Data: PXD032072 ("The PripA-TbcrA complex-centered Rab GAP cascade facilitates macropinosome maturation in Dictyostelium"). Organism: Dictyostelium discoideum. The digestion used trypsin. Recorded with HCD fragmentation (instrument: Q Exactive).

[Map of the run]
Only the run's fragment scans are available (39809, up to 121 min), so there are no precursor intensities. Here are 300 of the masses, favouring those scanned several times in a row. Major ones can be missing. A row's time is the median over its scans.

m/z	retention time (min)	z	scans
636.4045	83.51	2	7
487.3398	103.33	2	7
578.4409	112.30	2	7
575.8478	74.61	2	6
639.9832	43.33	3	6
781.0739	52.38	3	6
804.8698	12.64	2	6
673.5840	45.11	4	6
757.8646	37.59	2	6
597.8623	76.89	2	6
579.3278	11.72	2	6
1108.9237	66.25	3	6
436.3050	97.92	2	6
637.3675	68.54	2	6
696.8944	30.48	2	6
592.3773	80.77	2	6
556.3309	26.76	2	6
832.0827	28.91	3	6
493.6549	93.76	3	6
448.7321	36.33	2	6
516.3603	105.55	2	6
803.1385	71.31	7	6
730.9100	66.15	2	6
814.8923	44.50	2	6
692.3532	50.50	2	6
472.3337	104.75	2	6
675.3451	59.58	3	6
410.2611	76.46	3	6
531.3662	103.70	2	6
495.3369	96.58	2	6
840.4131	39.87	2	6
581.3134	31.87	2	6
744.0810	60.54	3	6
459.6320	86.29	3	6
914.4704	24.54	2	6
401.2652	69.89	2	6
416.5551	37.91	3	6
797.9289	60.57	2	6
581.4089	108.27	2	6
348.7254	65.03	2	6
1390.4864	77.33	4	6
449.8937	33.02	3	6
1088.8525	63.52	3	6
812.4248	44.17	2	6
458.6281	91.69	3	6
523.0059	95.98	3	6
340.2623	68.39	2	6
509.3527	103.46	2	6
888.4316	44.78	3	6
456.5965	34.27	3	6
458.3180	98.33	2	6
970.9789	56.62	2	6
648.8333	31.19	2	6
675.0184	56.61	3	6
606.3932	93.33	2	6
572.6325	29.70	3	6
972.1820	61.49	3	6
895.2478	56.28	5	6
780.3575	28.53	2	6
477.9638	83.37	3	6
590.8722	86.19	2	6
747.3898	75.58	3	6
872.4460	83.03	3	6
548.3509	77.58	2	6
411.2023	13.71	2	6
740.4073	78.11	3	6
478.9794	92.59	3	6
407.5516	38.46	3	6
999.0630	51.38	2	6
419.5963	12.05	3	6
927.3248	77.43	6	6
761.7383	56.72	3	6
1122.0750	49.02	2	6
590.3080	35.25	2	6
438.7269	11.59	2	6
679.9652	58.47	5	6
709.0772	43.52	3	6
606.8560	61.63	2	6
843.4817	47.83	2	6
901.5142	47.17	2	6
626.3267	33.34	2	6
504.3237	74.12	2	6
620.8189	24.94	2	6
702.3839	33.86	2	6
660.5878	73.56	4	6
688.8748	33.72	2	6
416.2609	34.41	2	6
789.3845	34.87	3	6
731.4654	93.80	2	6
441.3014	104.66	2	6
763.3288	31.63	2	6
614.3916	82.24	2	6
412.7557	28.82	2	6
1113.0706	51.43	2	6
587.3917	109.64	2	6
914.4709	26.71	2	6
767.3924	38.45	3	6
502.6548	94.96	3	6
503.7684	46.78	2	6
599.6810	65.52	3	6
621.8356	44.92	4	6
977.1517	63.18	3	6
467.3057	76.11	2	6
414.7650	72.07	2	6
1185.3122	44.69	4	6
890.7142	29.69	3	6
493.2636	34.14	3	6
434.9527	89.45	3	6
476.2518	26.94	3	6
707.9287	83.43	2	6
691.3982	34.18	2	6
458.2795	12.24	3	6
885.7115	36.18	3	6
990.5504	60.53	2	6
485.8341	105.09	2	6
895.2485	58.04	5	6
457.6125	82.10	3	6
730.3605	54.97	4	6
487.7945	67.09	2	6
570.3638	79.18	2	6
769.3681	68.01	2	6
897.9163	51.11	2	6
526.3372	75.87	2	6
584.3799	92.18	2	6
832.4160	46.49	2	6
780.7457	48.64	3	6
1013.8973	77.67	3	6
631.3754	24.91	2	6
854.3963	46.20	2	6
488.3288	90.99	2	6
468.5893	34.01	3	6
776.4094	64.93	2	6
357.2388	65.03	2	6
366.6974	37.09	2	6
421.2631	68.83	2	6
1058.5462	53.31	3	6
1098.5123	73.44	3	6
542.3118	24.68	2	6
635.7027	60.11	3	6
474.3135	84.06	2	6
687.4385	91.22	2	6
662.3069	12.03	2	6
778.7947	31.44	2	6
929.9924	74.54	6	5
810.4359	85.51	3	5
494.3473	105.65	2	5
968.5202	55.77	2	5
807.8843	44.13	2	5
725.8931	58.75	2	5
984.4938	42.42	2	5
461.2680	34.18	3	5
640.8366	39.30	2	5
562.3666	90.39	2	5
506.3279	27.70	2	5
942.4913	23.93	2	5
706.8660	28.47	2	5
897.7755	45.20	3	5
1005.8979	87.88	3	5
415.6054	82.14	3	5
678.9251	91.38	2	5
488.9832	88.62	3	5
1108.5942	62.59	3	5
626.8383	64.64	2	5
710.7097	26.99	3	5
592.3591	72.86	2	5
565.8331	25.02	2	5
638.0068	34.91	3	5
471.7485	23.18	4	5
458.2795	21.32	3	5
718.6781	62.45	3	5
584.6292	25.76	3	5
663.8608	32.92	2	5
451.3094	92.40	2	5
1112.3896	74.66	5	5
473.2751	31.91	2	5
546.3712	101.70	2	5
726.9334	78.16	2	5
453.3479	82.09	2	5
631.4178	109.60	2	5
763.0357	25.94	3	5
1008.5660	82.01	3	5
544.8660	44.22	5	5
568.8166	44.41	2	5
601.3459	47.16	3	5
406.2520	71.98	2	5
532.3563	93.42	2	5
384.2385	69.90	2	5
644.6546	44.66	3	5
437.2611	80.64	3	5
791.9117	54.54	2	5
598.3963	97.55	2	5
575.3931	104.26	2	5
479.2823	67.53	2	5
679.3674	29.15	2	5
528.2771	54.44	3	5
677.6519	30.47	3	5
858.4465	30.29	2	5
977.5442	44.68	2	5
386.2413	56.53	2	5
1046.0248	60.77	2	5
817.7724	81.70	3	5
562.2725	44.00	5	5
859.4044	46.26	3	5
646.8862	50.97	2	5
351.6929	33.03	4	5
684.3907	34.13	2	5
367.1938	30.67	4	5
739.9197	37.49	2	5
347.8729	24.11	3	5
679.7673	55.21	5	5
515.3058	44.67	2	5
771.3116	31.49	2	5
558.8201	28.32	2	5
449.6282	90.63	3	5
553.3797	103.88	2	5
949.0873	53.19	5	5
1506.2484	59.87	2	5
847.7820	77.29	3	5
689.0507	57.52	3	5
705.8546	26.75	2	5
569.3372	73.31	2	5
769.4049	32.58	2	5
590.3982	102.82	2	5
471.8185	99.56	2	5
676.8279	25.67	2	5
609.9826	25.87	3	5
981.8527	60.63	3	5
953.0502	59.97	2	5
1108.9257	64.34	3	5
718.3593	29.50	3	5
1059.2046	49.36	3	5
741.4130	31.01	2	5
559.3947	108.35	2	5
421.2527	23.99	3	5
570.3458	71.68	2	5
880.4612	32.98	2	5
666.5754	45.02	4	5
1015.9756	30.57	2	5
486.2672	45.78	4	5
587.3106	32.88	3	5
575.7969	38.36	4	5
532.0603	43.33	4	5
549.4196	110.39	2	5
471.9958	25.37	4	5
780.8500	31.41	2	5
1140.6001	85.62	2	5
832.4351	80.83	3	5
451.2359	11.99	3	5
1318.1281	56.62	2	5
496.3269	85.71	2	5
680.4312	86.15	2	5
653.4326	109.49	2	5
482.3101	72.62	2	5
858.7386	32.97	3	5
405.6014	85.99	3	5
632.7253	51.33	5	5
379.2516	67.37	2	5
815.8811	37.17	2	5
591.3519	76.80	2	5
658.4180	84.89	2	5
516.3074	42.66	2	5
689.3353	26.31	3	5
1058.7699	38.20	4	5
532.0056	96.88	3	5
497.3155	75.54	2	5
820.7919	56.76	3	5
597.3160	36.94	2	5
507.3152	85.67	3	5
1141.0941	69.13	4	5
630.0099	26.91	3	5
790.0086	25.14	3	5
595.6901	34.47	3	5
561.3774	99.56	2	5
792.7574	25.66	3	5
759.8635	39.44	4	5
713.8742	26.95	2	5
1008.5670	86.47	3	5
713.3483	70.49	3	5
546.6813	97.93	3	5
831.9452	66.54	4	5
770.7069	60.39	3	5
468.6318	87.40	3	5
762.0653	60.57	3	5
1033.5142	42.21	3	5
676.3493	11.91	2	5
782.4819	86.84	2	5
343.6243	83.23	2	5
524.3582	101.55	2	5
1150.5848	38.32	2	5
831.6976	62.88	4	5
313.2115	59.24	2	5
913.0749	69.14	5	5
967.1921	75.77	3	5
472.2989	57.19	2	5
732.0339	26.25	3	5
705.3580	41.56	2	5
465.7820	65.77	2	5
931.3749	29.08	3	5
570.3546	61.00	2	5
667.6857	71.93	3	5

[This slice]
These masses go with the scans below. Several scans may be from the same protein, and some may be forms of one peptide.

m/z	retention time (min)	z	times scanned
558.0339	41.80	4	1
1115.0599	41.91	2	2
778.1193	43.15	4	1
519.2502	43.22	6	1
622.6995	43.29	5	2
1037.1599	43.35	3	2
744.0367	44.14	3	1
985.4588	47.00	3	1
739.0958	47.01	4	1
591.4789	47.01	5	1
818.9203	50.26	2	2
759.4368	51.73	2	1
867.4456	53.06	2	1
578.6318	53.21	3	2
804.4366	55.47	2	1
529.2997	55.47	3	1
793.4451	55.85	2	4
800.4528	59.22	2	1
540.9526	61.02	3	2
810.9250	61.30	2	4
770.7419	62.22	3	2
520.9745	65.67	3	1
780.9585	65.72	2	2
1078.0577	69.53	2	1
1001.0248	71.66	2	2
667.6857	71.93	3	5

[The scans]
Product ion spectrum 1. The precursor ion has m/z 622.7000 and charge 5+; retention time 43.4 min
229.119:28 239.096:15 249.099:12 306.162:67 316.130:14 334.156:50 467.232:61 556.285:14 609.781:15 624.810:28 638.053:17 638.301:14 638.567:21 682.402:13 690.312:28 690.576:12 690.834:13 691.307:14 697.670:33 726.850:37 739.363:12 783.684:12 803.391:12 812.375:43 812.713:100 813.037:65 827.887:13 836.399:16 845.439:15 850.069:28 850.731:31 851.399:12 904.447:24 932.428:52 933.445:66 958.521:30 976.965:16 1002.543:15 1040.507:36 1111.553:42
Explained peaks:
* 682.402 = y(5)
* 1040.507 = y(9)
* 1111.553 = y(10)
* 556.285 = y(10)^2
* 624.810 = y(11)^2
* 726.850 = y(13)^2
* 827.887 = y(15)^2
* 976.965 = y(18)^2
* 812.375 = y(22)^3
* 850.069 = y(23)^3
* 334.156 = b(2)
* 306.162 = a(2)
* 812.713 = y(22)^3 isotope
Shortlist:
- FWEVISEEHGIQSDGFHAGGEDEHLKR [0.90]
From: Tubulin beta chain (tubB, P32256)

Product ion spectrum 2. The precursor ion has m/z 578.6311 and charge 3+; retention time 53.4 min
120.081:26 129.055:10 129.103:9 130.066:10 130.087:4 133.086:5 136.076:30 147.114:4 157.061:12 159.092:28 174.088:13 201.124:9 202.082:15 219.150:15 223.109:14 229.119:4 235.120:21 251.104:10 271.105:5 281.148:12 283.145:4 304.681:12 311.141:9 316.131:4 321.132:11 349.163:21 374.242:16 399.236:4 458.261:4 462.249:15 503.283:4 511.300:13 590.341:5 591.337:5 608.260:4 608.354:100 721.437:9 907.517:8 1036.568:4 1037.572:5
Explained peaks:
* 147.114 = y(1)
* 374.242 = y(3)
* 511.300 = y(4)
* 608.354 = y(5)
* 304.681 = y(5)^2
* 721.437 = y(6)
* 907.517 = y(7)
* 1036.568 = y(8)
* 202.082 = b(2)
* 129.103 = y(1)-18
* 130.087 = y(1)-17
* 271.105 = b(3)-18
* 174.088 = a(2)
* 201.124 = int(VE-28)
* 223.109 = int(SY-28)
* 229.119 = int(VE)
* 235.120 = int(PH)
* 251.104 = int(SY)
* 283.145 = int(YF-28)
* 311.141 = int(YF)
* 316.131 = int(EW)
* 349.163 = int(PHN)
* 462.249 = int(IPHN)
* 120.081 = F immonium
* 136.076 = Y immonium
* 159.092 = W immonium
Shortlist:
- NSSYFVEWIPHNIK [0.99]
From: Tubulin beta chain (tubB, P32256)

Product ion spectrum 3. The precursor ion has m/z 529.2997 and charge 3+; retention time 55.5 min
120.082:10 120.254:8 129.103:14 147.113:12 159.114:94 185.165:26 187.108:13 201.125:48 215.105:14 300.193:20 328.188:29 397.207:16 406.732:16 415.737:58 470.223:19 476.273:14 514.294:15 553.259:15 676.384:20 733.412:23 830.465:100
Explained peaks:
* 147.113 = y(1)
* 476.273 = y(4)
* 676.384 = y(6)
* 733.412 = y(7)
* 830.465 = y(8)
* 415.737 = y(8)^2
* 187.108 = b(2)
* 300.193 = b(3)
* 514.294 = b(5)
* 129.103 = y(1)-18
* 406.732 = y(8)-18^2
* 159.114 = a(2)
* 201.125 = int(TV)
* 215.105 = int(VD)
* 328.188 = int(LVD)
* 397.207 = int(LEPG)
* 470.223 = int(PGTVD)
Shortlist:
- SVLVDLEPGTVDTIK [0.99]
From: Tubulin beta chain (tubB, P32256)

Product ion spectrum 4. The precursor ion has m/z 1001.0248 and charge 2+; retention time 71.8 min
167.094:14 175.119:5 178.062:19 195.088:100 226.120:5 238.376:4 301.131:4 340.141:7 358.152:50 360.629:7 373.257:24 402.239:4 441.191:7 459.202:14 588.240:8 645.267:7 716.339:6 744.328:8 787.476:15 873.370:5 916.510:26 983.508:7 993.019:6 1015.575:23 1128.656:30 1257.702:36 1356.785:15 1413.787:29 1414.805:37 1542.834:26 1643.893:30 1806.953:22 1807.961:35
Explained peaks:
* 175.119 = y(1)
* 373.257 = y(3)
* 787.476 = y(7)
* 916.510 = y(8)
* 1015.575 = y(9)
* 1128.656 = y(10)
* 1257.702 = y(11)
* 1356.785 = y(12)
* 1413.787 = y(13)
* 1542.834 = y(14)
* 1643.893 = y(15)
* 1806.953 = y(16)
* 195.088 = b(2)
* 358.152 = b(3)
* 459.202 = b(4)
* 588.240 = b(5)
* 645.267 = b(6)
* 744.328 = b(7)
* 873.370 = b(8)
* 340.141 = b(3)-18
* 441.191 = b(4)-18
* 167.094 = a(2)
* 716.339 = a(7)
* 301.131 = int(HY)
* 1807.961 = y(16) isotope
Shortlist:
- GHYTEGVELVESVLDVVR [0.99]
From: Tubulin beta chain (tubB, P32256)

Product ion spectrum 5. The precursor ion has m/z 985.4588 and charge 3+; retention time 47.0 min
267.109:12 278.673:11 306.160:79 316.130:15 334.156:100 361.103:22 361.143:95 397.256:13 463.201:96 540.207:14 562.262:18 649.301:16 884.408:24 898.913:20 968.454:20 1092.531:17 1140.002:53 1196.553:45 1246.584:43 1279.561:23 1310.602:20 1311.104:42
Explained peaks:
* 397.256 = y(3)
* 884.408 = y(8)
* 898.913 = y(17)^2
* 1140.002 = y(21)^2
* 1196.553 = y(22)^2
* 1310.602 = y(24)^2
* 334.156 = b(2)
* 463.201 = b(3)
* 562.262 = b(4)
* 1279.561 = y(12)-17
* 306.160 = a(2)
* 267.109 = int(EH)
* 316.130 = int(WE)
* 1311.104 = y(24)^2 isotope
Shortlist:
- FWEVISEEHGIQSDGFHAGGEDEHLK with an M+1 precursor [0.90]
From: Tubulin beta chain (tubB, P32256)

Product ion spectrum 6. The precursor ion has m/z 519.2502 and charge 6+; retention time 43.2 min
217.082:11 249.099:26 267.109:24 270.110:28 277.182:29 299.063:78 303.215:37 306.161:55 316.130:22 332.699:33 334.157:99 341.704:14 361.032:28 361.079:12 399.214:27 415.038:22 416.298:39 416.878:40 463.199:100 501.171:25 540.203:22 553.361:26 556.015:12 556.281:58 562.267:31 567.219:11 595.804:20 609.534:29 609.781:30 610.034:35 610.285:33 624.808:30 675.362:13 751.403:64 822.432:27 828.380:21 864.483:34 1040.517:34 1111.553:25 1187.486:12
Explained peaks:
* 303.215 = y(2)
* 416.298 = y(3)
* 553.361 = y(4)
* 277.182 = y(4)^2
* 341.704 = y(5)^2
* 399.214 = y(6)^2
* 1040.517 = y(9)
* 1111.553 = y(10)
* 556.281 = y(10)^2
* 624.808 = y(11)^2
* 416.878 = y(11)^3
* 334.157 = b(2)
* 463.199 = b(3)
* 562.267 = b(4)
* 675.362 = b(5)
* 332.699 = y(5)-18^2
* 306.161 = a(2)
* 217.082 = int(SE)
* 249.099 = int(EH-18)
* 267.109 = int(EH)
* 316.130 = int(WE)
Shortlist:
- FWEVISEEHGIQSDGFHAGGEDEHLKR with an M+1 precursor [0.85]
From: Tubulin beta chain (tubB, P32256)

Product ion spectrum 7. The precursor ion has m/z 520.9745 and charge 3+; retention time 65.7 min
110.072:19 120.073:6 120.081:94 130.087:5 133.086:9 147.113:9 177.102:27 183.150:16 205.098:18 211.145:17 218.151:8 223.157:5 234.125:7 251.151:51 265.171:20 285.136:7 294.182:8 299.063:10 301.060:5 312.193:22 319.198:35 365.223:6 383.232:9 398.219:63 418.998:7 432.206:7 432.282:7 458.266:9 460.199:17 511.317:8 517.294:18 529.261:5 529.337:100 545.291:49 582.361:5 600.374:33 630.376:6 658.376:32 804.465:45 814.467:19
Explained peaks:
* 147.113 = y(1)
* 218.151 = y(2)
* 319.198 = y(3)
* 432.282 = y(4)
* 529.337 = y(5)
* 265.171 = y(5)^2
* 600.374 = y(6)
* 804.465 = y(8)
* 251.151 = b(2)
* 398.219 = b(3)
* 545.291 = b(4)
* 658.376 = b(5)
* 814.467 = b(7)
* 130.087 = y(1)-17
* 582.361 = y(6)-18
* 365.223 = y(7)-18^2
* 223.157 = a(2)
* 517.294 = a(4)
* 630.376 = a(5)
* 177.102 = int(GF-28)
* 183.150 = int(PL-28)
* 205.098 = int(GF)
* 211.145 = int(PL)
* 285.136 = int(HF)
* 294.182 = int(PLT-18)
* 312.193 = int(PLT)
* 383.232 = int(APLT)
* 432.206 = int(HFF)
* 110.072 = H immonium
* 120.081 = F immonium
Shortlist:
- LHFFLVGFAPLTAK [0.99]
From: Tubulin beta chain (tubB, P32256)

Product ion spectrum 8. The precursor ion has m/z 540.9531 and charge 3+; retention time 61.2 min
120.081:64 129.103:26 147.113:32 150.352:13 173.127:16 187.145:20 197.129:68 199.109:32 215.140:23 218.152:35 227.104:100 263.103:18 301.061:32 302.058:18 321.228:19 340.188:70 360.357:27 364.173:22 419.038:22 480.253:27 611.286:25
Explained peaks:
* 147.113 = y(1)
* 218.152 = y(2)
* 480.253 = y(4)
* 611.286 = y(5)
* 215.140 = b(2)
* 129.103 = y(1)-18
* 197.129 = b(2)-18
* 187.145 = a(2)
* 199.109 = int(PE-28)
* 227.104 = int(PE)
* 263.103 = int(FD)
* 340.188 = int(PEL)
* 120.081 = F immonium
Shortlist:
- ITVPELTQQMFDAK [0.90]
From: Tubulin beta chain (tubB, P32256)

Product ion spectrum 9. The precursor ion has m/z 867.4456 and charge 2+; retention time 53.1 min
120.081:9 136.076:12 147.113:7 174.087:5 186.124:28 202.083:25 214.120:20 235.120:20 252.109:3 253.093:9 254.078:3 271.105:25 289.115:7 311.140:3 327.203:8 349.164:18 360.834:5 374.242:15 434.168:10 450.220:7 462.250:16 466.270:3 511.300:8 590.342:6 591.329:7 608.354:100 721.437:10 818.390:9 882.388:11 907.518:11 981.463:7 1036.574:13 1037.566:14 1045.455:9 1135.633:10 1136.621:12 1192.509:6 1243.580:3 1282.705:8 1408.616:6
The same neutral mass as scan 2, at another charge and at about the same time. The peaks in common include that scan's b(2), y(1), y(3), y(4), y(5), y(6) and y(7).
Explained peaks:
* 147.113 = y(1)
* 374.242 = y(3)
* 511.300 = y(4)
* 608.354 = y(5)
* 721.437 = y(6)
* 907.518 = y(7)
* 1135.633 = y(9)
* 1282.705 = y(10)
* 202.083 = b(2)
* 289.115 = b(3)
* 591.329 = y(5)-17
* 271.105 = b(3)-18
* 434.168 = b(4)-18
* 174.087 = a(2)
* 235.120 = int(PH)
* 252.109 = int(HN)
* 311.140 = int(YF)
* 349.164 = int(PHN)
* 462.250 = int(IPHN)
* 120.081 = F immonium
* 136.076 = Y immonium
Shortlist:
- NSSYFVEWIPHNIK [0.99]
From: Tubulin beta chain (tubB, P32256)
Probably co-isolated: NVLTNFYGM[+15.9949]DLTSDK/2 at m/z 867.41, with b(2) 214.120, b(3) 327.203, y(4) 450.220, y(8) 882.388, y(9) 1045.455

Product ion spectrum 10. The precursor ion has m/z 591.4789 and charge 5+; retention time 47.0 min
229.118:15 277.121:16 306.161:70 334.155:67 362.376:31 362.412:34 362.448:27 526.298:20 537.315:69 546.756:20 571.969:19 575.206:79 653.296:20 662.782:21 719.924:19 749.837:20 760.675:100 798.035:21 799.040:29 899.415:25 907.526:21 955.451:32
Compared with scan 1, this peptide measures about 156.11 Da lighter. Recurring here: that scan's b(2). Moved by the same mass, divided by the ion's charge: scan 1's y(5) to 526.298 (y(4) here), y(10) to 955.451 (y(9) here), y(11)^2 to 546.756 (y(10)^2 here), y(15)^2 to 749.837 (y(14)^2 here), y(23)^3 to 798.035 (y(22)^3 here).
Explained peaks:
* 526.298 = y(4)
* 955.451 = y(9)
* 546.756 = y(10)^2
* 749.837 = y(14)^2
* 798.035 = y(22)^3
* 334.155 = b(2)
* 306.161 = a(2)
Shortlist:
- FWEVISEEHGIQSDGFHAGGEDEHLK [0.60]
From: Tubulin beta chain (tubB, P32256), if the peptide is right

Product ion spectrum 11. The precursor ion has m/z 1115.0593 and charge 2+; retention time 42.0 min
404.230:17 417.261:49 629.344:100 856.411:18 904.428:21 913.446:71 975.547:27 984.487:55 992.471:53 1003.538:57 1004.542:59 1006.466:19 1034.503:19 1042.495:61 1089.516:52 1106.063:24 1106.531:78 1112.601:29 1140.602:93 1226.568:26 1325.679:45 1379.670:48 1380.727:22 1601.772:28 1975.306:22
Explained peaks:
* 404.230 = y(3)
* 904.428 = y(9)
* 1089.516 = y(11)
* 1226.568 = y(12)
* 417.261 = b(3)
* 629.344 = b(5)
* 1003.538 = b(8)
* 1140.602 = b(9)
* 1325.679 = b(11)
* 856.411 = b(16)^2
* 913.446 = b(17)^2
* 1006.466 = b(18)^2
* 975.547 = a(8)
* 1112.601 = a(9)
* 1106.063 = parent-18^2
* 1106.531 = parent-17^2
* 1004.542 = b(8) isotope
Shortlist:
- LFRPDNFIHGQSGAGNNWAK [0.90]
From: Tubulin beta chain (tubB, P32256)

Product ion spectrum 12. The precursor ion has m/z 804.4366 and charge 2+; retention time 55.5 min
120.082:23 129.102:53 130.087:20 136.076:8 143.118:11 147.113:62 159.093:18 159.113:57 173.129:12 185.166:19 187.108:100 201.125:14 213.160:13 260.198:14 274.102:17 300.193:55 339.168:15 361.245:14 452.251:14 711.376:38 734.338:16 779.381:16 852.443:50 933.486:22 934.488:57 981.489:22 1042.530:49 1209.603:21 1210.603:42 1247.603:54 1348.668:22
Relative to scan 3, this peptide measures about 21.98 Da heavier. Recurring here: scan 3's b(2), b(3) and y(1). Moved by the same mass: scan 3's y(8) to 852.443.
Explained peaks:
* 147.113 = y(1)
* 260.198 = y(2)
* 361.245 = y(3)
* 852.443 = y(8)
* 981.489 = y(9)
* 1209.603 = y(11)
* 711.376 = y(13)^2
* 187.108 = b(2)
* 300.193 = b(3)
* 1247.603 = b(12)
* 1348.668 = b(13)
* 129.102 = y(1)-18
* 130.087 = y(1)-17
* 159.113 = a(2)
* 173.129 = int(TV-28)
* 185.166 = int(VL-28)
* 201.125 = int(TV)
* 213.160 = int(VL)
Shortlist:
- SVLVDLEPGTVDTIK with a sodium ion in place of a proton (+21.982 Da); the site is not settled [0.90]
From: Tubulin beta chain (tubB, P32256)

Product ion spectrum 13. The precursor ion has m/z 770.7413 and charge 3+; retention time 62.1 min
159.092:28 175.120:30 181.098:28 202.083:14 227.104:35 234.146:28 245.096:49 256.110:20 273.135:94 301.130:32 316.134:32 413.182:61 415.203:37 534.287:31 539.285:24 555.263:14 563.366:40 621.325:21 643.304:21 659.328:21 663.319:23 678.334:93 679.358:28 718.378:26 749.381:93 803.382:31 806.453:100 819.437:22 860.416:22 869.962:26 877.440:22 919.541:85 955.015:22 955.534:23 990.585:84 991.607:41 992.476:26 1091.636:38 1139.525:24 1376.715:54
Explained peaks:
* 175.120 = y(1)
* 563.366 = y(4)
* 806.453 = y(6)
* 919.541 = y(7)
* 990.585 = y(8)
* 1091.636 = y(9)
* 1376.715 = y(12)
* 555.263 = b(6)-18
* 803.382 = b(8)-18
* 316.134 = int(PM[+15.9949]A)
* 415.203 = int(PM[+15.9949]AV)
* 663.319 = int(PM[+15.9949]AVTF)
Shortlist:
- GTPM[+15.9949]AVTFIGNNTAIQDLFKR [0.90]
From: Tubulin beta chain (tubB, P32256)

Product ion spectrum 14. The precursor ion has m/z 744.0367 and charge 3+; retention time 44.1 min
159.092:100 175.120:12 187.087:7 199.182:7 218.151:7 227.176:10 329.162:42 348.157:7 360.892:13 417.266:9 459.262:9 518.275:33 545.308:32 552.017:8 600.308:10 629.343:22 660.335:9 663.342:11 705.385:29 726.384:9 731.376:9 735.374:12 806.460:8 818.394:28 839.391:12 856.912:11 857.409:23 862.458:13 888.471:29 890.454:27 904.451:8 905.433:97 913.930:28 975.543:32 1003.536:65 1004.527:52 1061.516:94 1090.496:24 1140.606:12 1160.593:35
Compared with scan 11, the neutral mass is about 0.98 Da heavier. The peaks in common include that scan's b(3), b(5), b(8) and b(9). Moved by the same mass, divided by the ion's charge: that scan's b(16)^2 to 856.912, b(17)^2 to 913.930, y(11) to 1090.496.
Explained peaks:
* 218.151 = y(2)
* 518.275 = y(4)
* 818.394 = y(8)
* 1090.496 = y(11)
* 417.266 = b(3)
* 629.343 = b(5)
* 890.454 = b(7)
* 1003.536 = b(8)
* 1140.606 = b(9)
* 663.342 = b(11)^2
* 735.374 = b(13)^2
* 856.912 = b(16)^2
* 913.930 = b(17)^2
* 905.433 = b(17)-17^2
* 862.458 = a(7)
* 975.543 = a(8)
* 159.092 = W immonium
Shortlist:
- LFRPDNFIHGQSGAGN[+0.9840]NWAK [0.95]
From: Tubulin beta chain (tubB, P32256)

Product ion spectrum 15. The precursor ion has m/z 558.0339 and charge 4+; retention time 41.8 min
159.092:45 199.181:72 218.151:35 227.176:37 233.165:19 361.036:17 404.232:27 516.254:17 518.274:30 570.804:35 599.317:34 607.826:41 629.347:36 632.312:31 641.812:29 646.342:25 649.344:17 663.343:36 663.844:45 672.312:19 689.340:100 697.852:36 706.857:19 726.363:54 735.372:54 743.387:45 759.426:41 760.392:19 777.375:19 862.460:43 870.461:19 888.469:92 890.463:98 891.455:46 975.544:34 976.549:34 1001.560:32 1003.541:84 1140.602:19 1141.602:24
Same neutral mass as scan 11, in a different charge state and at about the same time. Shared peaks include scan 11's b(5), b(8), b(9) and y(3).
Explained peaks:
* 218.151 = y(2)
* 404.232 = y(3)
* 518.274 = y(4)
* 632.312 = y(5)
* 689.340 = y(6)
* 629.347 = b(5)
* 743.387 = b(6)
* 890.463 = b(7)
* 1003.541 = b(8)
* 1140.602 = b(9)
* 570.804 = b(9)^2
* 599.317 = b(10)^2
* 663.343 = b(11)^2
* 706.857 = b(12)^2
* 735.372 = b(13)^2
* 672.312 = y(6)-17
* 726.363 = b(6)-17
* 697.852 = b(12)-18^2
* 233.165 = a(2)
* 862.460 = a(7)
* 975.544 = a(8)
* 159.092 = W immonium
* 663.844 = b(11)^2 isotope
* 976.549 = a(8) isotope
* 1141.602 = b(9) isotope
Shortlist:
- LFRPDNFIHGQSGAGNNWAK [0.99]
From: Tubulin beta chain (tubB, P32256)
Probably co-isolated: ILELEEQLK/2 at m/z 557.83, with b(2) 227.176, y(5) 646.342, y(6) 759.426, y(7) 888.469, y(8) 1001.560

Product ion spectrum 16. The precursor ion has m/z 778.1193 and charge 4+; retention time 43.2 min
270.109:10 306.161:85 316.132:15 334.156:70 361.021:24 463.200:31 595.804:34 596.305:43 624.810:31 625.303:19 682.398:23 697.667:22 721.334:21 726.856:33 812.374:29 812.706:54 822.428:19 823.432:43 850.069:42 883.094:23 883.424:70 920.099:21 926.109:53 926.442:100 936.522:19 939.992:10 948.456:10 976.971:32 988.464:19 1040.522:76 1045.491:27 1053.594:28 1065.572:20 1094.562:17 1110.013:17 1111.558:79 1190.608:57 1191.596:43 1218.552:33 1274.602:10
The same neutral mass as scan 1, in a different charge state and at about the same time. Recurring here: that scan's y(5), y(9), y(10), y(11)^2, y(13)^2, y(18)^2, y(22)^3 and y(23)^3.
Explained peaks:
* 682.398 = y(5)
* 1040.522 = y(9)
* 1111.558 = y(10)
* 624.810 = y(11)^2
* 726.856 = y(13)^2
* 948.456 = y(17)^2
* 976.971 = y(18)^2
* 1045.491 = y(19)^2
* 1110.013 = y(20)^2
* 812.374 = y(22)^3
* 1274.602 = y(23)^2
* 850.069 = y(23)^3
* 883.094 = y(24)^3
* 926.109 = y(25)^3
* 334.156 = b(2)
* 463.200 = b(3)
* 306.161 = a(2)
* 316.132 = int(WE)
* 812.706 = y(22)^3 isotope
* 883.424 = y(24)^3 isotope
* 926.442 = y(25)^3 isotope
Shortlist:
- FWEVISEEHGIQSDGFHAGGEDEHLKR [0.99]
From: Tubulin beta chain (tubB, P32256)

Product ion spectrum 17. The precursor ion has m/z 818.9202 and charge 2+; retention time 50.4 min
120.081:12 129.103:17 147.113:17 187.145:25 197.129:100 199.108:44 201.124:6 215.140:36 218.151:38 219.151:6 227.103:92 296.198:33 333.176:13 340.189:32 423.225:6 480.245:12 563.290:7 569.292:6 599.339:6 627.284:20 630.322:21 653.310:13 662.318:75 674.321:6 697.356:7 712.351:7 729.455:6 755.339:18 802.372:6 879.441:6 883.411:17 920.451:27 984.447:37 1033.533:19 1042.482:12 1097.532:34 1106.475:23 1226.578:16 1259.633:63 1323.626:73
Compared with scan 8, this peptide measures about 15.99 Da heavier. The peaks in common include that scan's b(2), y(1), y(2) and y(4). Shifted by that mass: scan 8's y(5) to 627.284.
Explained peaks:
* 147.113 = y(1)
* 218.151 = y(2)
* 333.176 = y(3)
* 480.245 = y(4)
* 627.284 = y(5)
* 755.339 = y(6)
* 984.447 = y(8)
* 1097.532 = y(9)
* 1226.578 = y(10)
* 1323.626 = y(11)
* 662.318 = y(11)^2
* 215.140 = b(2)
* 129.103 = y(1)-18
* 201.124 = y(2)-17
* 920.451 = y(8)-64
* 1033.533 = y(9)-64
* 1259.633 = y(11)-64
* 630.322 = y(11)-64^2
* 653.310 = y(11)-18^2
* 197.129 = b(2)-18
* 296.198 = b(3)-18
* 187.145 = a(2)
* 199.108 = int(PE-28)
* 227.103 = int(PE)
* 340.189 = int(PEL)
* 569.292 = int(PELTQ)
* 697.356 = int(PELTQQ)
* 120.081 = F immonium
Shortlist:
- ITVPELTQQM[+15.9949]FDAK [0.99]
From: Tubulin beta chain (tubB, P32256)

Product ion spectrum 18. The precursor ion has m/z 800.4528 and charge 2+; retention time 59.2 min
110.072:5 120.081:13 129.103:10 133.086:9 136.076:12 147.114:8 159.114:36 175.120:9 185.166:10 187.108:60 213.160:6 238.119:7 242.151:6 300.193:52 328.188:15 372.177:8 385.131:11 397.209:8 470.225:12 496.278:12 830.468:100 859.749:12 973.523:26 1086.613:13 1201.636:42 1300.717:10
Relative to scan 3, this peptide measures about 14.01 Da heavier. Shared peaks include that scan's b(2), b(3), y(1) and y(8).
Explained peaks:
* 147.114 = y(1)
* 830.468 = y(8)
* 973.523 = y(9)
* 1086.613 = y(10)
* 1201.636 = y(11)
* 1300.717 = y(12)
* 187.108 = b(2)
* 300.193 = b(3)
* 129.103 = y(1)-18
* 496.278 = b(5)-18
* 159.114 = a(2)
* 185.166 = int(VL-28)
* 213.160 = int(VL)
* 328.188 = int(LVD)
* 372.177 = int(DLE[+14.0157])
* 470.225 = int(PGTVD)
Shortlist:
- SVLVDLE[+14.0157]PGTVDTIK [0.90]
From: Tubulin beta chain (tubB, P32256)

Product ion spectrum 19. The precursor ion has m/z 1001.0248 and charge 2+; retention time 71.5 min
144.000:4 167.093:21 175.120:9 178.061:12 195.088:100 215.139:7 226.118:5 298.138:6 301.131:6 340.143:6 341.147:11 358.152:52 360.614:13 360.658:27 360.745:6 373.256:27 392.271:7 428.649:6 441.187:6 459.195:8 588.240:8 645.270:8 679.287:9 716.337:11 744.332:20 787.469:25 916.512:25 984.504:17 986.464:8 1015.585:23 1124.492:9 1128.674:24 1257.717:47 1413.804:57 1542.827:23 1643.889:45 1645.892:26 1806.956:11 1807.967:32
The same precursor as scan 4 and at about the same time. The peaks in common include scan 4's y(8), y(9), y(10), y(11), y(13), y(14), y(15) and y(16).
Explained peaks:
* 175.120 = y(1)
* 373.256 = y(3)
* 787.469 = y(7)
* 916.512 = y(8)
* 1015.585 = y(9)
* 1128.674 = y(10)
* 1257.717 = y(11)
* 1413.804 = y(13)
* 1542.827 = y(14)
* 1643.889 = y(15)
* 1806.956 = y(16)
* 195.088 = b(2)
* 358.152 = b(3)
* 459.195 = b(4)
* 588.240 = b(5)
* 645.270 = b(6)
* 744.332 = b(7)
* 986.464 = b(9)
* 340.143 = b(3)-18
* 441.187 = b(4)-18
* 167.093 = a(2)
* 716.337 = a(7)
* 301.131 = int(HY)
Shortlist:
- GHYTEGVELVESVLDVVR [0.99]
From: Tubulin beta chain (tubB, P32256)

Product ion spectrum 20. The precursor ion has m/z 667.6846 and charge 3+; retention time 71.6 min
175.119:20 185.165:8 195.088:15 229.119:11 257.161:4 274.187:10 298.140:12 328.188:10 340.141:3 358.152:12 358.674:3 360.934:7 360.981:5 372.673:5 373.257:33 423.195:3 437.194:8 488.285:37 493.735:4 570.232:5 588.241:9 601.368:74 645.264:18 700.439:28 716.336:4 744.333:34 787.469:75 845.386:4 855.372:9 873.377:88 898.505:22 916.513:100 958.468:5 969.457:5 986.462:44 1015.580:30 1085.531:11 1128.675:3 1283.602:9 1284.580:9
The same neutral mass as scan 4, at another charge and at about the same time. The peaks in common include that scan's b(7), b(8), y(1), y(3), y(7), y(8), y(9) and y(10).
Explained peaks:
* 175.119 = y(1)
* 274.187 = y(2)
* 373.257 = y(3)
* 488.285 = y(4)
* 601.368 = y(5)
* 700.439 = y(6)
* 787.469 = y(7)
* 916.513 = y(8)
* 1015.580 = y(9)
* 1128.675 = y(10)
* 195.088 = b(2)
* 358.152 = b(3)
* 588.241 = b(5)
* 645.264 = b(6)
* 744.333 = b(7)
* 372.673 = b(7)^2
* 873.377 = b(8)
* 437.194 = b(8)^2
* 986.462 = b(9)
* 493.735 = b(9)^2
* 1085.531 = b(10)
* 257.161 = y(2)-17
* 898.505 = y(8)-18
* 340.141 = b(3)-18
* 570.232 = b(5)-18
* 855.372 = b(8)-18
* 1283.602 = b(12)-18
* 716.336 = a(7)
* 845.386 = a(8)
* 958.468 = a(9)
* 229.119 = int(VE)
* 328.188 = int(VLD)
Shortlist:
- GHYTEGVELVESVLDVVR [0.99]
From: Tubulin beta chain (tubB, P32256)

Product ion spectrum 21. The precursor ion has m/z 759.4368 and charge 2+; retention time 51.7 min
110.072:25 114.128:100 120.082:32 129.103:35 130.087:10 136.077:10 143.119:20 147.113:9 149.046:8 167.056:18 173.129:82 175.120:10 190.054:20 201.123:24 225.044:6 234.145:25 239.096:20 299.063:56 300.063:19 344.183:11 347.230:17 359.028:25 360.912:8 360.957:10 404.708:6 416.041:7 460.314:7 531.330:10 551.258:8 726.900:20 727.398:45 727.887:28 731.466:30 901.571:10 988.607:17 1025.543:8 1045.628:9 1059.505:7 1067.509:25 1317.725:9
Explained peaks:
* 147.113 = y(1)
* 234.145 = y(2)
* 347.230 = y(3)
* 460.314 = y(4)
* 731.466 = y(7)
* 901.571 = y(9)
* 988.607 = y(10)
* 1045.628 = y(11)
* 1317.725 = y(15)
* 201.123 = b(2)
* 129.103 = y(1)-18
* 130.087 = y(1)-17
* 173.129 = a(2)
Shortlist:
- SIGGGTGSGLGTLLISK [0.99]
From: Tubulin beta chain (tubB, P32256)

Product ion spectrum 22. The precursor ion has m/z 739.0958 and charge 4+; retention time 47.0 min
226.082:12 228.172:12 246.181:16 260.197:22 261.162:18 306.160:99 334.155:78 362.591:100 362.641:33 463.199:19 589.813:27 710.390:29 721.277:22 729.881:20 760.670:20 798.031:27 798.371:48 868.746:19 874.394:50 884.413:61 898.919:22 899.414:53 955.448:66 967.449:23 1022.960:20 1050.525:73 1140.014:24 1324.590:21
Relative to scan 16, this peptide measures about 156.09 Da lighter. Recurring here: that scan's b(2) and b(3). Moved by the same mass, divided by the ion's charge: that scan's y(9) to 884.413 (y(8) here), y(10) to 955.448 (y(9) here), y(18)^2 to 898.919 (y(17)^2 here), y(19)^2 to 967.449 (y(18)^2 here), y(23)^3 to 798.031 (y(22)^3 here).
Explained peaks:
* 260.197 = y(2)
* 884.413 = y(8)
* 955.448 = y(9)
* 898.919 = y(17)^2
* 967.449 = y(18)^2
* 1140.014 = y(21)^2
* 798.031 = y(22)^3
* 334.155 = b(2)
* 463.199 = b(3)
* 1022.960 = y(19)-18^2
* 306.160 = a(2)
* 798.371 = y(22)^3 isotope
Shortlist:
- FWEVISEEHGIQSDGFHAGGEDEHLK [0.90]
From: Tubulin beta chain (tubB, P32256)

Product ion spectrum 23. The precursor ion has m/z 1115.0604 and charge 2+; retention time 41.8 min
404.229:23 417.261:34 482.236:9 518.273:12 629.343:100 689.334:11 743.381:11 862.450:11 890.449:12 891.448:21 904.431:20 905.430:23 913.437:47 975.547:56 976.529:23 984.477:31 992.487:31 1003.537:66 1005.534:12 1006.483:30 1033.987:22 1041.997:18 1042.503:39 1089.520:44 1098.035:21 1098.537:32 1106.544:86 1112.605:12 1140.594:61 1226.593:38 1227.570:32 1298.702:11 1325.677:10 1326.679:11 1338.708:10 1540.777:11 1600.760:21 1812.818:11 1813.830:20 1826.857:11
The same neutral mass as scan 15, in a different charge state and at about the same time. Recurring here: scan 15's b(5), b(6), b(7), b(8), b(9), y(3), y(4) and y(6).
Explained peaks:
* 404.229 = y(3)
* 518.273 = y(4)
* 689.334 = y(6)
* 904.431 = y(9)
* 1089.520 = y(11)
* 1600.760 = y(15)
* 1812.818 = y(17)
* 417.261 = b(3)
* 629.343 = b(5)
* 743.381 = b(6)
* 890.449 = b(7)
* 1003.537 = b(8)
* 1140.594 = b(9)
* 1325.677 = b(11)
* 1540.777 = b(14)
* 913.437 = b(17)^2
* 1006.483 = b(18)^2
* 1041.997 = b(19)^2
* 975.547 = a(8)
* 1112.605 = a(9)
* 1106.544 = parent-17^2
* 905.430 = y(9) isotope
* 1042.503 = b(19)^2 isotope
* 1326.679 = b(11) isotope
* 1813.830 = y(17) isotope
Shortlist:
- LFRPDNFIHGQSGAGNNWAK [0.99]
From: Tubulin beta chain (tubB, P32256)

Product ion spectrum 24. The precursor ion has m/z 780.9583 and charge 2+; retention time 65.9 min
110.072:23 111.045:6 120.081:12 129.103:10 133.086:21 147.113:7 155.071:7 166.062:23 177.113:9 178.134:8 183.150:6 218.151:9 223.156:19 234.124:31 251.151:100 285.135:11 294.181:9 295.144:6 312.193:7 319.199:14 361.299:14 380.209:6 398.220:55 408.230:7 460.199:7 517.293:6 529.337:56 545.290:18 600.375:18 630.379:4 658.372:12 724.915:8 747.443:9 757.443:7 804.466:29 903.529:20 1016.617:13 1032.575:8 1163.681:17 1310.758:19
The same neutral mass as scan 7, in a different charge state and at about the same time. Recurring here: scan 7's b(4), b(5), y(1), y(2), y(3), y(5), y(6) and y(8).
Explained peaks:
* 147.113 = y(1)
* 218.151 = y(2)
* 319.199 = y(3)
* 529.337 = y(5)
* 600.375 = y(6)
* 747.443 = y(7)
* 804.466 = y(8)
* 903.529 = y(9)
* 1016.617 = y(10)
* 1163.681 = y(11)
* 1310.758 = y(12)
* 251.151 = b(2)
* 398.220 = b(3)
* 545.290 = b(4)
* 658.372 = b(5)
* 757.443 = b(6)
* 1032.575 = b(9)
* 129.103 = y(1)-18
* 380.209 = b(3)-18
* 223.156 = a(2)
* 517.293 = a(4)
* 630.379 = a(5)
* 285.135 = int(HF)
* 294.181 = int(PLT-18)
* 295.144 = int(FF)
* 312.193 = int(PLT)
* 408.230 = int(FFL)
* 110.072 = H immonium
* 120.081 = F immonium
Shortlist:
- LHFFLVGFAPLTAK [0.99]
From: Tubulin beta chain (tubB, P32256)

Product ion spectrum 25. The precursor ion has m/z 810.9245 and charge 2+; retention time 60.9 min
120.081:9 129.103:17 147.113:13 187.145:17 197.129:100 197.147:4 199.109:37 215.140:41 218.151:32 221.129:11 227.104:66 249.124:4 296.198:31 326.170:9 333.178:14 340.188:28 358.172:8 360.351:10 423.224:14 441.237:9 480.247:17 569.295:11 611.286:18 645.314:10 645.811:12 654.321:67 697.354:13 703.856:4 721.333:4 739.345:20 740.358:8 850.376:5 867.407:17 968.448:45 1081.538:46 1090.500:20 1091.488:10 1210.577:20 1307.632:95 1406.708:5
The same neutral mass as scan 8, at another charge and at about the same time. Shared peaks include that scan's b(2), y(1), y(2), y(4) and y(5).
Explained peaks:
* 147.113 = y(1)
* 218.151 = y(2)
* 333.178 = y(3)
* 480.247 = y(4)
* 611.286 = y(5)
* 739.345 = y(6)
* 867.407 = y(7)
* 968.448 = y(8)
* 1081.538 = y(9)
* 1210.577 = y(10)
* 1307.632 = y(11)
* 654.321 = y(11)^2
* 1406.708 = y(12)
* 703.856 = y(12)^2
* 215.140 = b(2)
* 129.103 = y(1)-18
* 721.333 = y(6)-18
* 850.376 = y(7)-17
* 645.314 = y(11)-18^2
* 645.811 = y(11)-17^2
* 197.129 = b(2)-18
* 296.198 = b(3)-18
* 187.145 = a(2)
* 199.109 = int(PE-28)
* 227.104 = int(PE)
* 326.170 = int(VPE)
* 340.188 = int(PEL)
* 358.172 = int(TQQ)
* 441.237 = int(PELT)
* 569.295 = int(PELTQ)
* 697.354 = int(PELTQQ)
* 120.081 = F immonium
Shortlist:
- ITVPELTQQMFDAK [0.99]
From: Tubulin beta chain (tubB, P32256)

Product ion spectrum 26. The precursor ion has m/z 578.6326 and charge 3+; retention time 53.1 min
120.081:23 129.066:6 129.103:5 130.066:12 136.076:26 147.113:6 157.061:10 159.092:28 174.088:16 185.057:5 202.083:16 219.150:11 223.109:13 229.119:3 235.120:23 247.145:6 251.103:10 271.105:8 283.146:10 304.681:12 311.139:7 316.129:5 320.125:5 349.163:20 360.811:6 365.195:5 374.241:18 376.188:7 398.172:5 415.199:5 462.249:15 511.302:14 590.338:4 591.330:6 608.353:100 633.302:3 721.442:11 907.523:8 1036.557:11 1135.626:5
The same neutral mass as scan 9, at another charge and at about the same time. Recurring here: scan 9's b(2), y(1), y(3), y(4), y(5), y(6), y(7) and y(9).
Explained peaks:
* 147.113 = y(1)
* 374.241 = y(3)
* 511.302 = y(4)
* 608.353 = y(5)
* 304.681 = y(5)^2
* 721.442 = y(6)
* 907.523 = y(7)
* 1036.557 = y(8)
* 1135.626 = y(9)
* 202.083 = b(2)
* 129.103 = y(1)-18
* 591.330 = y(5)-17
* 185.057 = b(2)-17
* 271.105 = b(3)-18
* 174.088 = a(2)
* 219.150 = int(FV-28)
* 223.109 = int(SY-28)
* 229.119 = int(VE)
* 235.120 = int(PH)
* 247.145 = int(FV)
* 251.103 = int(SY)
* 283.146 = int(YF-28)
* 311.139 = int(YF)
* 316.129 = int(EW)
* 349.163 = int(PHN)
* 365.195 = int(HNI)
* 376.188 = int(FVE)
* 398.172 = int(SYF)
* 415.199 = int(VEW)
* 462.249 = int(IPHN)
* 120.081 = F immonium
* 136.076 = Y immonium
* 159.092 = W immonium
Shortlist:
- NSSYFVEWIPHNIK [0.99]
From: Tubulin beta chain (tubB, P32256)

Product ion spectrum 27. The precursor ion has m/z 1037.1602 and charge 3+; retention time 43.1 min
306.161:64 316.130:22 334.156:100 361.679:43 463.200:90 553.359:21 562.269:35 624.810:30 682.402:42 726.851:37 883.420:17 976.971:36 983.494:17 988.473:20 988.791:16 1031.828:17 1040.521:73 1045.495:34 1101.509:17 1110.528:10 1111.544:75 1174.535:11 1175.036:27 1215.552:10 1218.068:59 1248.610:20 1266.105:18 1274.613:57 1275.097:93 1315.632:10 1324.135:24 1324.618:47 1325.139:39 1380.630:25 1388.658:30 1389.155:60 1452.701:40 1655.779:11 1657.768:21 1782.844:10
The same neutral mass as scan 1, in a different charge state and at about the same time. Recurring here: scan 1's b(2), y(5), y(9), y(10), y(11)^2, y(13)^2 and y(18)^2.
Explained peaks:
* 553.359 = y(4)
* 682.402 = y(5)
* 983.494 = y(8)
* 1040.521 = y(9)
* 1111.544 = y(10)
* 1248.610 = y(11)
* 624.810 = y(11)^2
* 1452.701 = y(13)
* 726.851 = y(13)^2
* 1782.844 = y(16)
* 976.971 = y(18)^2
* 1045.495 = y(19)^2
* 1174.535 = y(21)^2
* 1218.068 = y(22)^2
* 1274.613 = y(23)^2
* 1324.135 = y(24)^2
* 1388.658 = y(25)^2
* 334.156 = b(2)
* 463.200 = b(3)
* 562.269 = b(4)
* 1657.768 = b(14)
* 1101.509 = y(20)-17^2
* 1315.632 = y(24)-17^2
* 306.161 = a(2)
* 316.130 = int(WE)
* 1175.036 = y(21)^2 isotope
* 1389.155 = y(25)^2 isotope
Shortlist:
- FWEVISEEHGIQSDGFHAGGEDEHLKR [0.99]
From: Tubulin beta chain (tubB, P32256)

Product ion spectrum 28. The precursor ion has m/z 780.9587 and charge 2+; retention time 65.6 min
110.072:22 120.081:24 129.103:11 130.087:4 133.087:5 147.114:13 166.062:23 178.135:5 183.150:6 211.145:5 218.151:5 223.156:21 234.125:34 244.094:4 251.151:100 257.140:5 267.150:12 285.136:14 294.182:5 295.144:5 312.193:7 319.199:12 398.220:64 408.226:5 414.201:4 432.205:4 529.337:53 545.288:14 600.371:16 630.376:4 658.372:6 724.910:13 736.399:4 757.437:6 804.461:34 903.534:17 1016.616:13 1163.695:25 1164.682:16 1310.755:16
The same precursor as scan 24 and at about the same time. Shared peaks include that scan's y(3), y(5), y(6), y(8), y(9), y(10), y(11) and y(12).
Explained peaks:
* 147.114 = y(1)
* 218.151 = y(2)
* 319.199 = y(3)
* 529.337 = y(5)
* 600.371 = y(6)
* 804.461 = y(8)
* 903.534 = y(9)
* 1016.616 = y(10)
* 1163.695 = y(11)
* 1310.755 = y(12)
* 251.151 = b(2)
* 398.220 = b(3)
* 545.288 = b(4)
* 658.372 = b(5)
* 757.437 = b(6)
* 129.103 = y(1)-18
* 130.087 = y(1)-17
* 223.156 = a(2)
* 630.376 = a(5)
* 183.150 = int(PL-28)
* 211.145 = int(PL)
* 257.140 = int(HF-28)
* 267.150 = int(FF-28)
* 285.136 = int(HF)
* 294.182 = int(PLT-18)
* 295.144 = int(FF)
* 312.193 = int(PLT)
* 408.226 = int(FFL)
* 432.205 = int(HFF)
* 110.072 = H immonium
* 120.081 = F immonium
Shortlist:
- LHFFLVGFAPLTAK [0.99]
From: Tubulin beta chain (tubB, P32256)

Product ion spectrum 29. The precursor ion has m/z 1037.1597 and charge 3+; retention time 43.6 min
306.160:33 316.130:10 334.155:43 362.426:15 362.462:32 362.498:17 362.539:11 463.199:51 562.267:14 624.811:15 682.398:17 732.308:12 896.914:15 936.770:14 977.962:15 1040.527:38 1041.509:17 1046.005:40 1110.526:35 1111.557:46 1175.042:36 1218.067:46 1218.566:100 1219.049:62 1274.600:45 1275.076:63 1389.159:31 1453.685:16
Same precursor as scan 27 and at about the same time. The peaks in common include scan 27's b(3), b(4), y(5), y(9), y(10), y(11)^2, y(22)^2 and y(23)^2.
Explained peaks:
* 682.398 = y(5)
* 1040.527 = y(9)
* 1111.557 = y(10)
* 624.811 = y(11)^2
* 1218.067 = y(22)^2
* 1274.600 = y(23)^2
* 334.155 = b(2)
* 463.199 = b(3)
* 562.267 = b(4)
* 306.160 = a(2)
* 1218.566 = y(22)^2 isotope
Shortlist:
- FWEVISEEHGIQSDGFHAGGEDEHLKR [0.90]
From: Tubulin beta chain (tubB, P32256)

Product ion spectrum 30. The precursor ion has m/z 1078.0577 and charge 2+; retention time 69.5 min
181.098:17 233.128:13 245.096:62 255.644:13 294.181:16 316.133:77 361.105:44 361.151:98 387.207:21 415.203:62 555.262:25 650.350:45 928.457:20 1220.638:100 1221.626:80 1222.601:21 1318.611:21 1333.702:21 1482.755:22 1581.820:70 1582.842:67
Explained peaks:
* 294.181 = y(2)
* 650.350 = y(5)
* 1220.638 = y(11)
* 1333.702 = y(12)
* 1581.820 = y(14)
* 555.262 = b(6)-18
* 316.133 = int(PM[+15.9949]A)
* 415.203 = int(PM[+15.9949]AV)
Shortlist:
- GTPM[+15.9949]AVTFIGNNTAIQDLFK with an M+1 precursor [0.90]
From: Tubulin beta chain (tubB, P32256)

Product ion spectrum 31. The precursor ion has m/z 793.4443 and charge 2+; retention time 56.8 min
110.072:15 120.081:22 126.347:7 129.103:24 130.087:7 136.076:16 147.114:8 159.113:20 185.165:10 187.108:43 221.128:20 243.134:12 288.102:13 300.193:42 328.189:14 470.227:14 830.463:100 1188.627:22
The same neutral mass as scan 3, in a different charge state. The peaks in common include that scan's b(2), b(3), y(1) and y(8).
Explained peaks:
* 147.114 = y(1)
* 830.463 = y(8)
* 187.108 = b(2)
* 300.193 = b(3)
* 129.103 = y(1)-18
* 130.087 = y(1)-17
* 159.113 = a(2)
* 243.134 = int(LE)
* 328.189 = int(LVD)
* 470.227 = int(PGTVD)
Shortlist:
- SVLVDLEPGTVDTIK [0.90]
From: Tubulin beta chain (tubB, P32256)

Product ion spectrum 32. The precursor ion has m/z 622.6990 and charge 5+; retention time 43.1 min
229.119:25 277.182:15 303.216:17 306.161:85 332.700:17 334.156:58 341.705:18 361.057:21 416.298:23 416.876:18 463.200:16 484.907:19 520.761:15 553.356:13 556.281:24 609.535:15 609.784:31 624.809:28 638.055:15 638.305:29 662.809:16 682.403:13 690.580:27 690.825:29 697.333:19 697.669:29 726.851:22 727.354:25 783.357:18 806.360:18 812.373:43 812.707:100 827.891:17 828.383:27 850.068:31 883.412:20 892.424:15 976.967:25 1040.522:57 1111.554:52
Same neutral mass as scan 27, at another charge and at about the same time. Shared peaks include scan 27's b(3), y(4), y(5), y(9), y(10), y(11)^2, y(13)^2 and y(18)^2.
Explained peaks:
* 303.216 = y(2)
* 416.298 = y(3)
* 553.356 = y(4)
* 277.182 = y(4)^2
* 682.403 = y(5)
* 341.705 = y(5)^2
* 1040.522 = y(9)
* 520.761 = y(9)^2
* 1111.554 = y(10)
* 556.281 = y(10)^2
* 624.809 = y(11)^2
* 416.876 = y(11)^3
* 726.851 = y(13)^2
* 484.907 = y(13)^3
* 827.891 = y(15)^2
* 976.967 = y(18)^2
* 697.333 = y(19)^3
* 783.357 = y(21)^3
* 812.373 = y(22)^3
* 850.068 = y(23)^3
* 334.156 = b(2)
* 463.200 = b(3)
* 332.700 = y(5)-18^2
* 883.412 = y(16)-17^2
* 306.161 = a(2)
* 229.119 = int(EV)
* 697.669 = y(19)^3 isotope
* 727.354 = y(13)^2 isotope
* 812.707 = y(22)^3 isotope
Shortlist:
- FWEVISEEHGIQSDGFHAGGEDEHLKR [0.99]
From: Tubulin beta chain (tubB, P32256)

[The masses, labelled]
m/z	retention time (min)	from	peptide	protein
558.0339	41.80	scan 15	LFRPDNFIHGQSGAGNNWAK	tubB
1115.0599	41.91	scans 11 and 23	LFRPDNFIHGQSGAGNNWAK	tubB
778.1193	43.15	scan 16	FWEVISEEHGIQSDGFHAGGEDEHLKR	tubB
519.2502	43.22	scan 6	FWEVISEEHGIQSDGFHAGGEDEHLKR with an M+1 precursor	tubB
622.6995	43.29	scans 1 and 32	FWEVISEEHGIQSDGFHAGGEDEHLKR	tubB
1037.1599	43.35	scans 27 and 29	FWEVISEEHGIQSDGFHAGGEDEHLKR	tubB
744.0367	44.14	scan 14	LFRPDNFIHGQSGAGN[+0.9840]NWAK	tubB
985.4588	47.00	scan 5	FWEVISEEHGIQSDGFHAGGEDEHLK with an M+1 precursor	tubB
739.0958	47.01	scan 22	FWEVISEEHGIQSDGFHAGGEDEHLK	tubB
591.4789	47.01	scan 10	FWEVISEEHGIQSDGFHAGGEDEHLK (uncertain)	tubB, if the peptide is right
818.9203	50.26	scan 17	ITVPELTQQM[+15.9949]FDAK	tubB
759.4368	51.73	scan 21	SIGGGTGSGLGTLLISK	tubB
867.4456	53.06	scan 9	NSSYFVEWIPHNIK	tubB
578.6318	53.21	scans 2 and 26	NSSYFVEWIPHNIK	tubB
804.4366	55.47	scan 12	SVLVDLEPGTVDTIK with a sodium ion in place of a proton (+21.982 Da); the site is not settled	tubB
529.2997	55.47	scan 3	SVLVDLEPGTVDTIK	tubB
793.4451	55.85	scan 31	SVLVDLEPGTVDTIK	tubB
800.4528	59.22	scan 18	SVLVDLE[+14.0157]PGTVDTIK	tubB
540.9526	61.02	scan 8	ITVPELTQQMFDAK	tubB
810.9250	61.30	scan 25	ITVPELTQQMFDAK	tubB
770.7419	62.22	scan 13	GTPM[+15.9949]AVTFIGNNTAIQDLFKR	tubB
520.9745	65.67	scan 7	LHFFLVGFAPLTAK	tubB
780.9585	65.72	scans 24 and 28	LHFFLVGFAPLTAK	tubB
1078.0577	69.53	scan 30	GTPM[+15.9949]AVTFIGNNTAIQDLFK with an M+1 precursor	tubB
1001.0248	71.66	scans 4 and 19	GHYTEGVELVESVLDVVR	tubB
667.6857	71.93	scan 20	GHYTEGVELVESVLDVVR	tubB

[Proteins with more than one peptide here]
- Scans 1, 2, 3, 4, 5, 6, 7, 8, 9, 11, 12, 13, 14, 15, 16, 17, 18, 19, 20, 21, 22, 23, 24, 25, 26, 27, 28, 29, 30, 31 and 32: 11 peptides of Tubulin beta chain (tubB, P32256). These scans cover residues 20-46, 68-82, 89-126, 143-159, 268-281, 289-302, 342-355 and 365-385 of its 455 residues. Scan 10 may belong here too.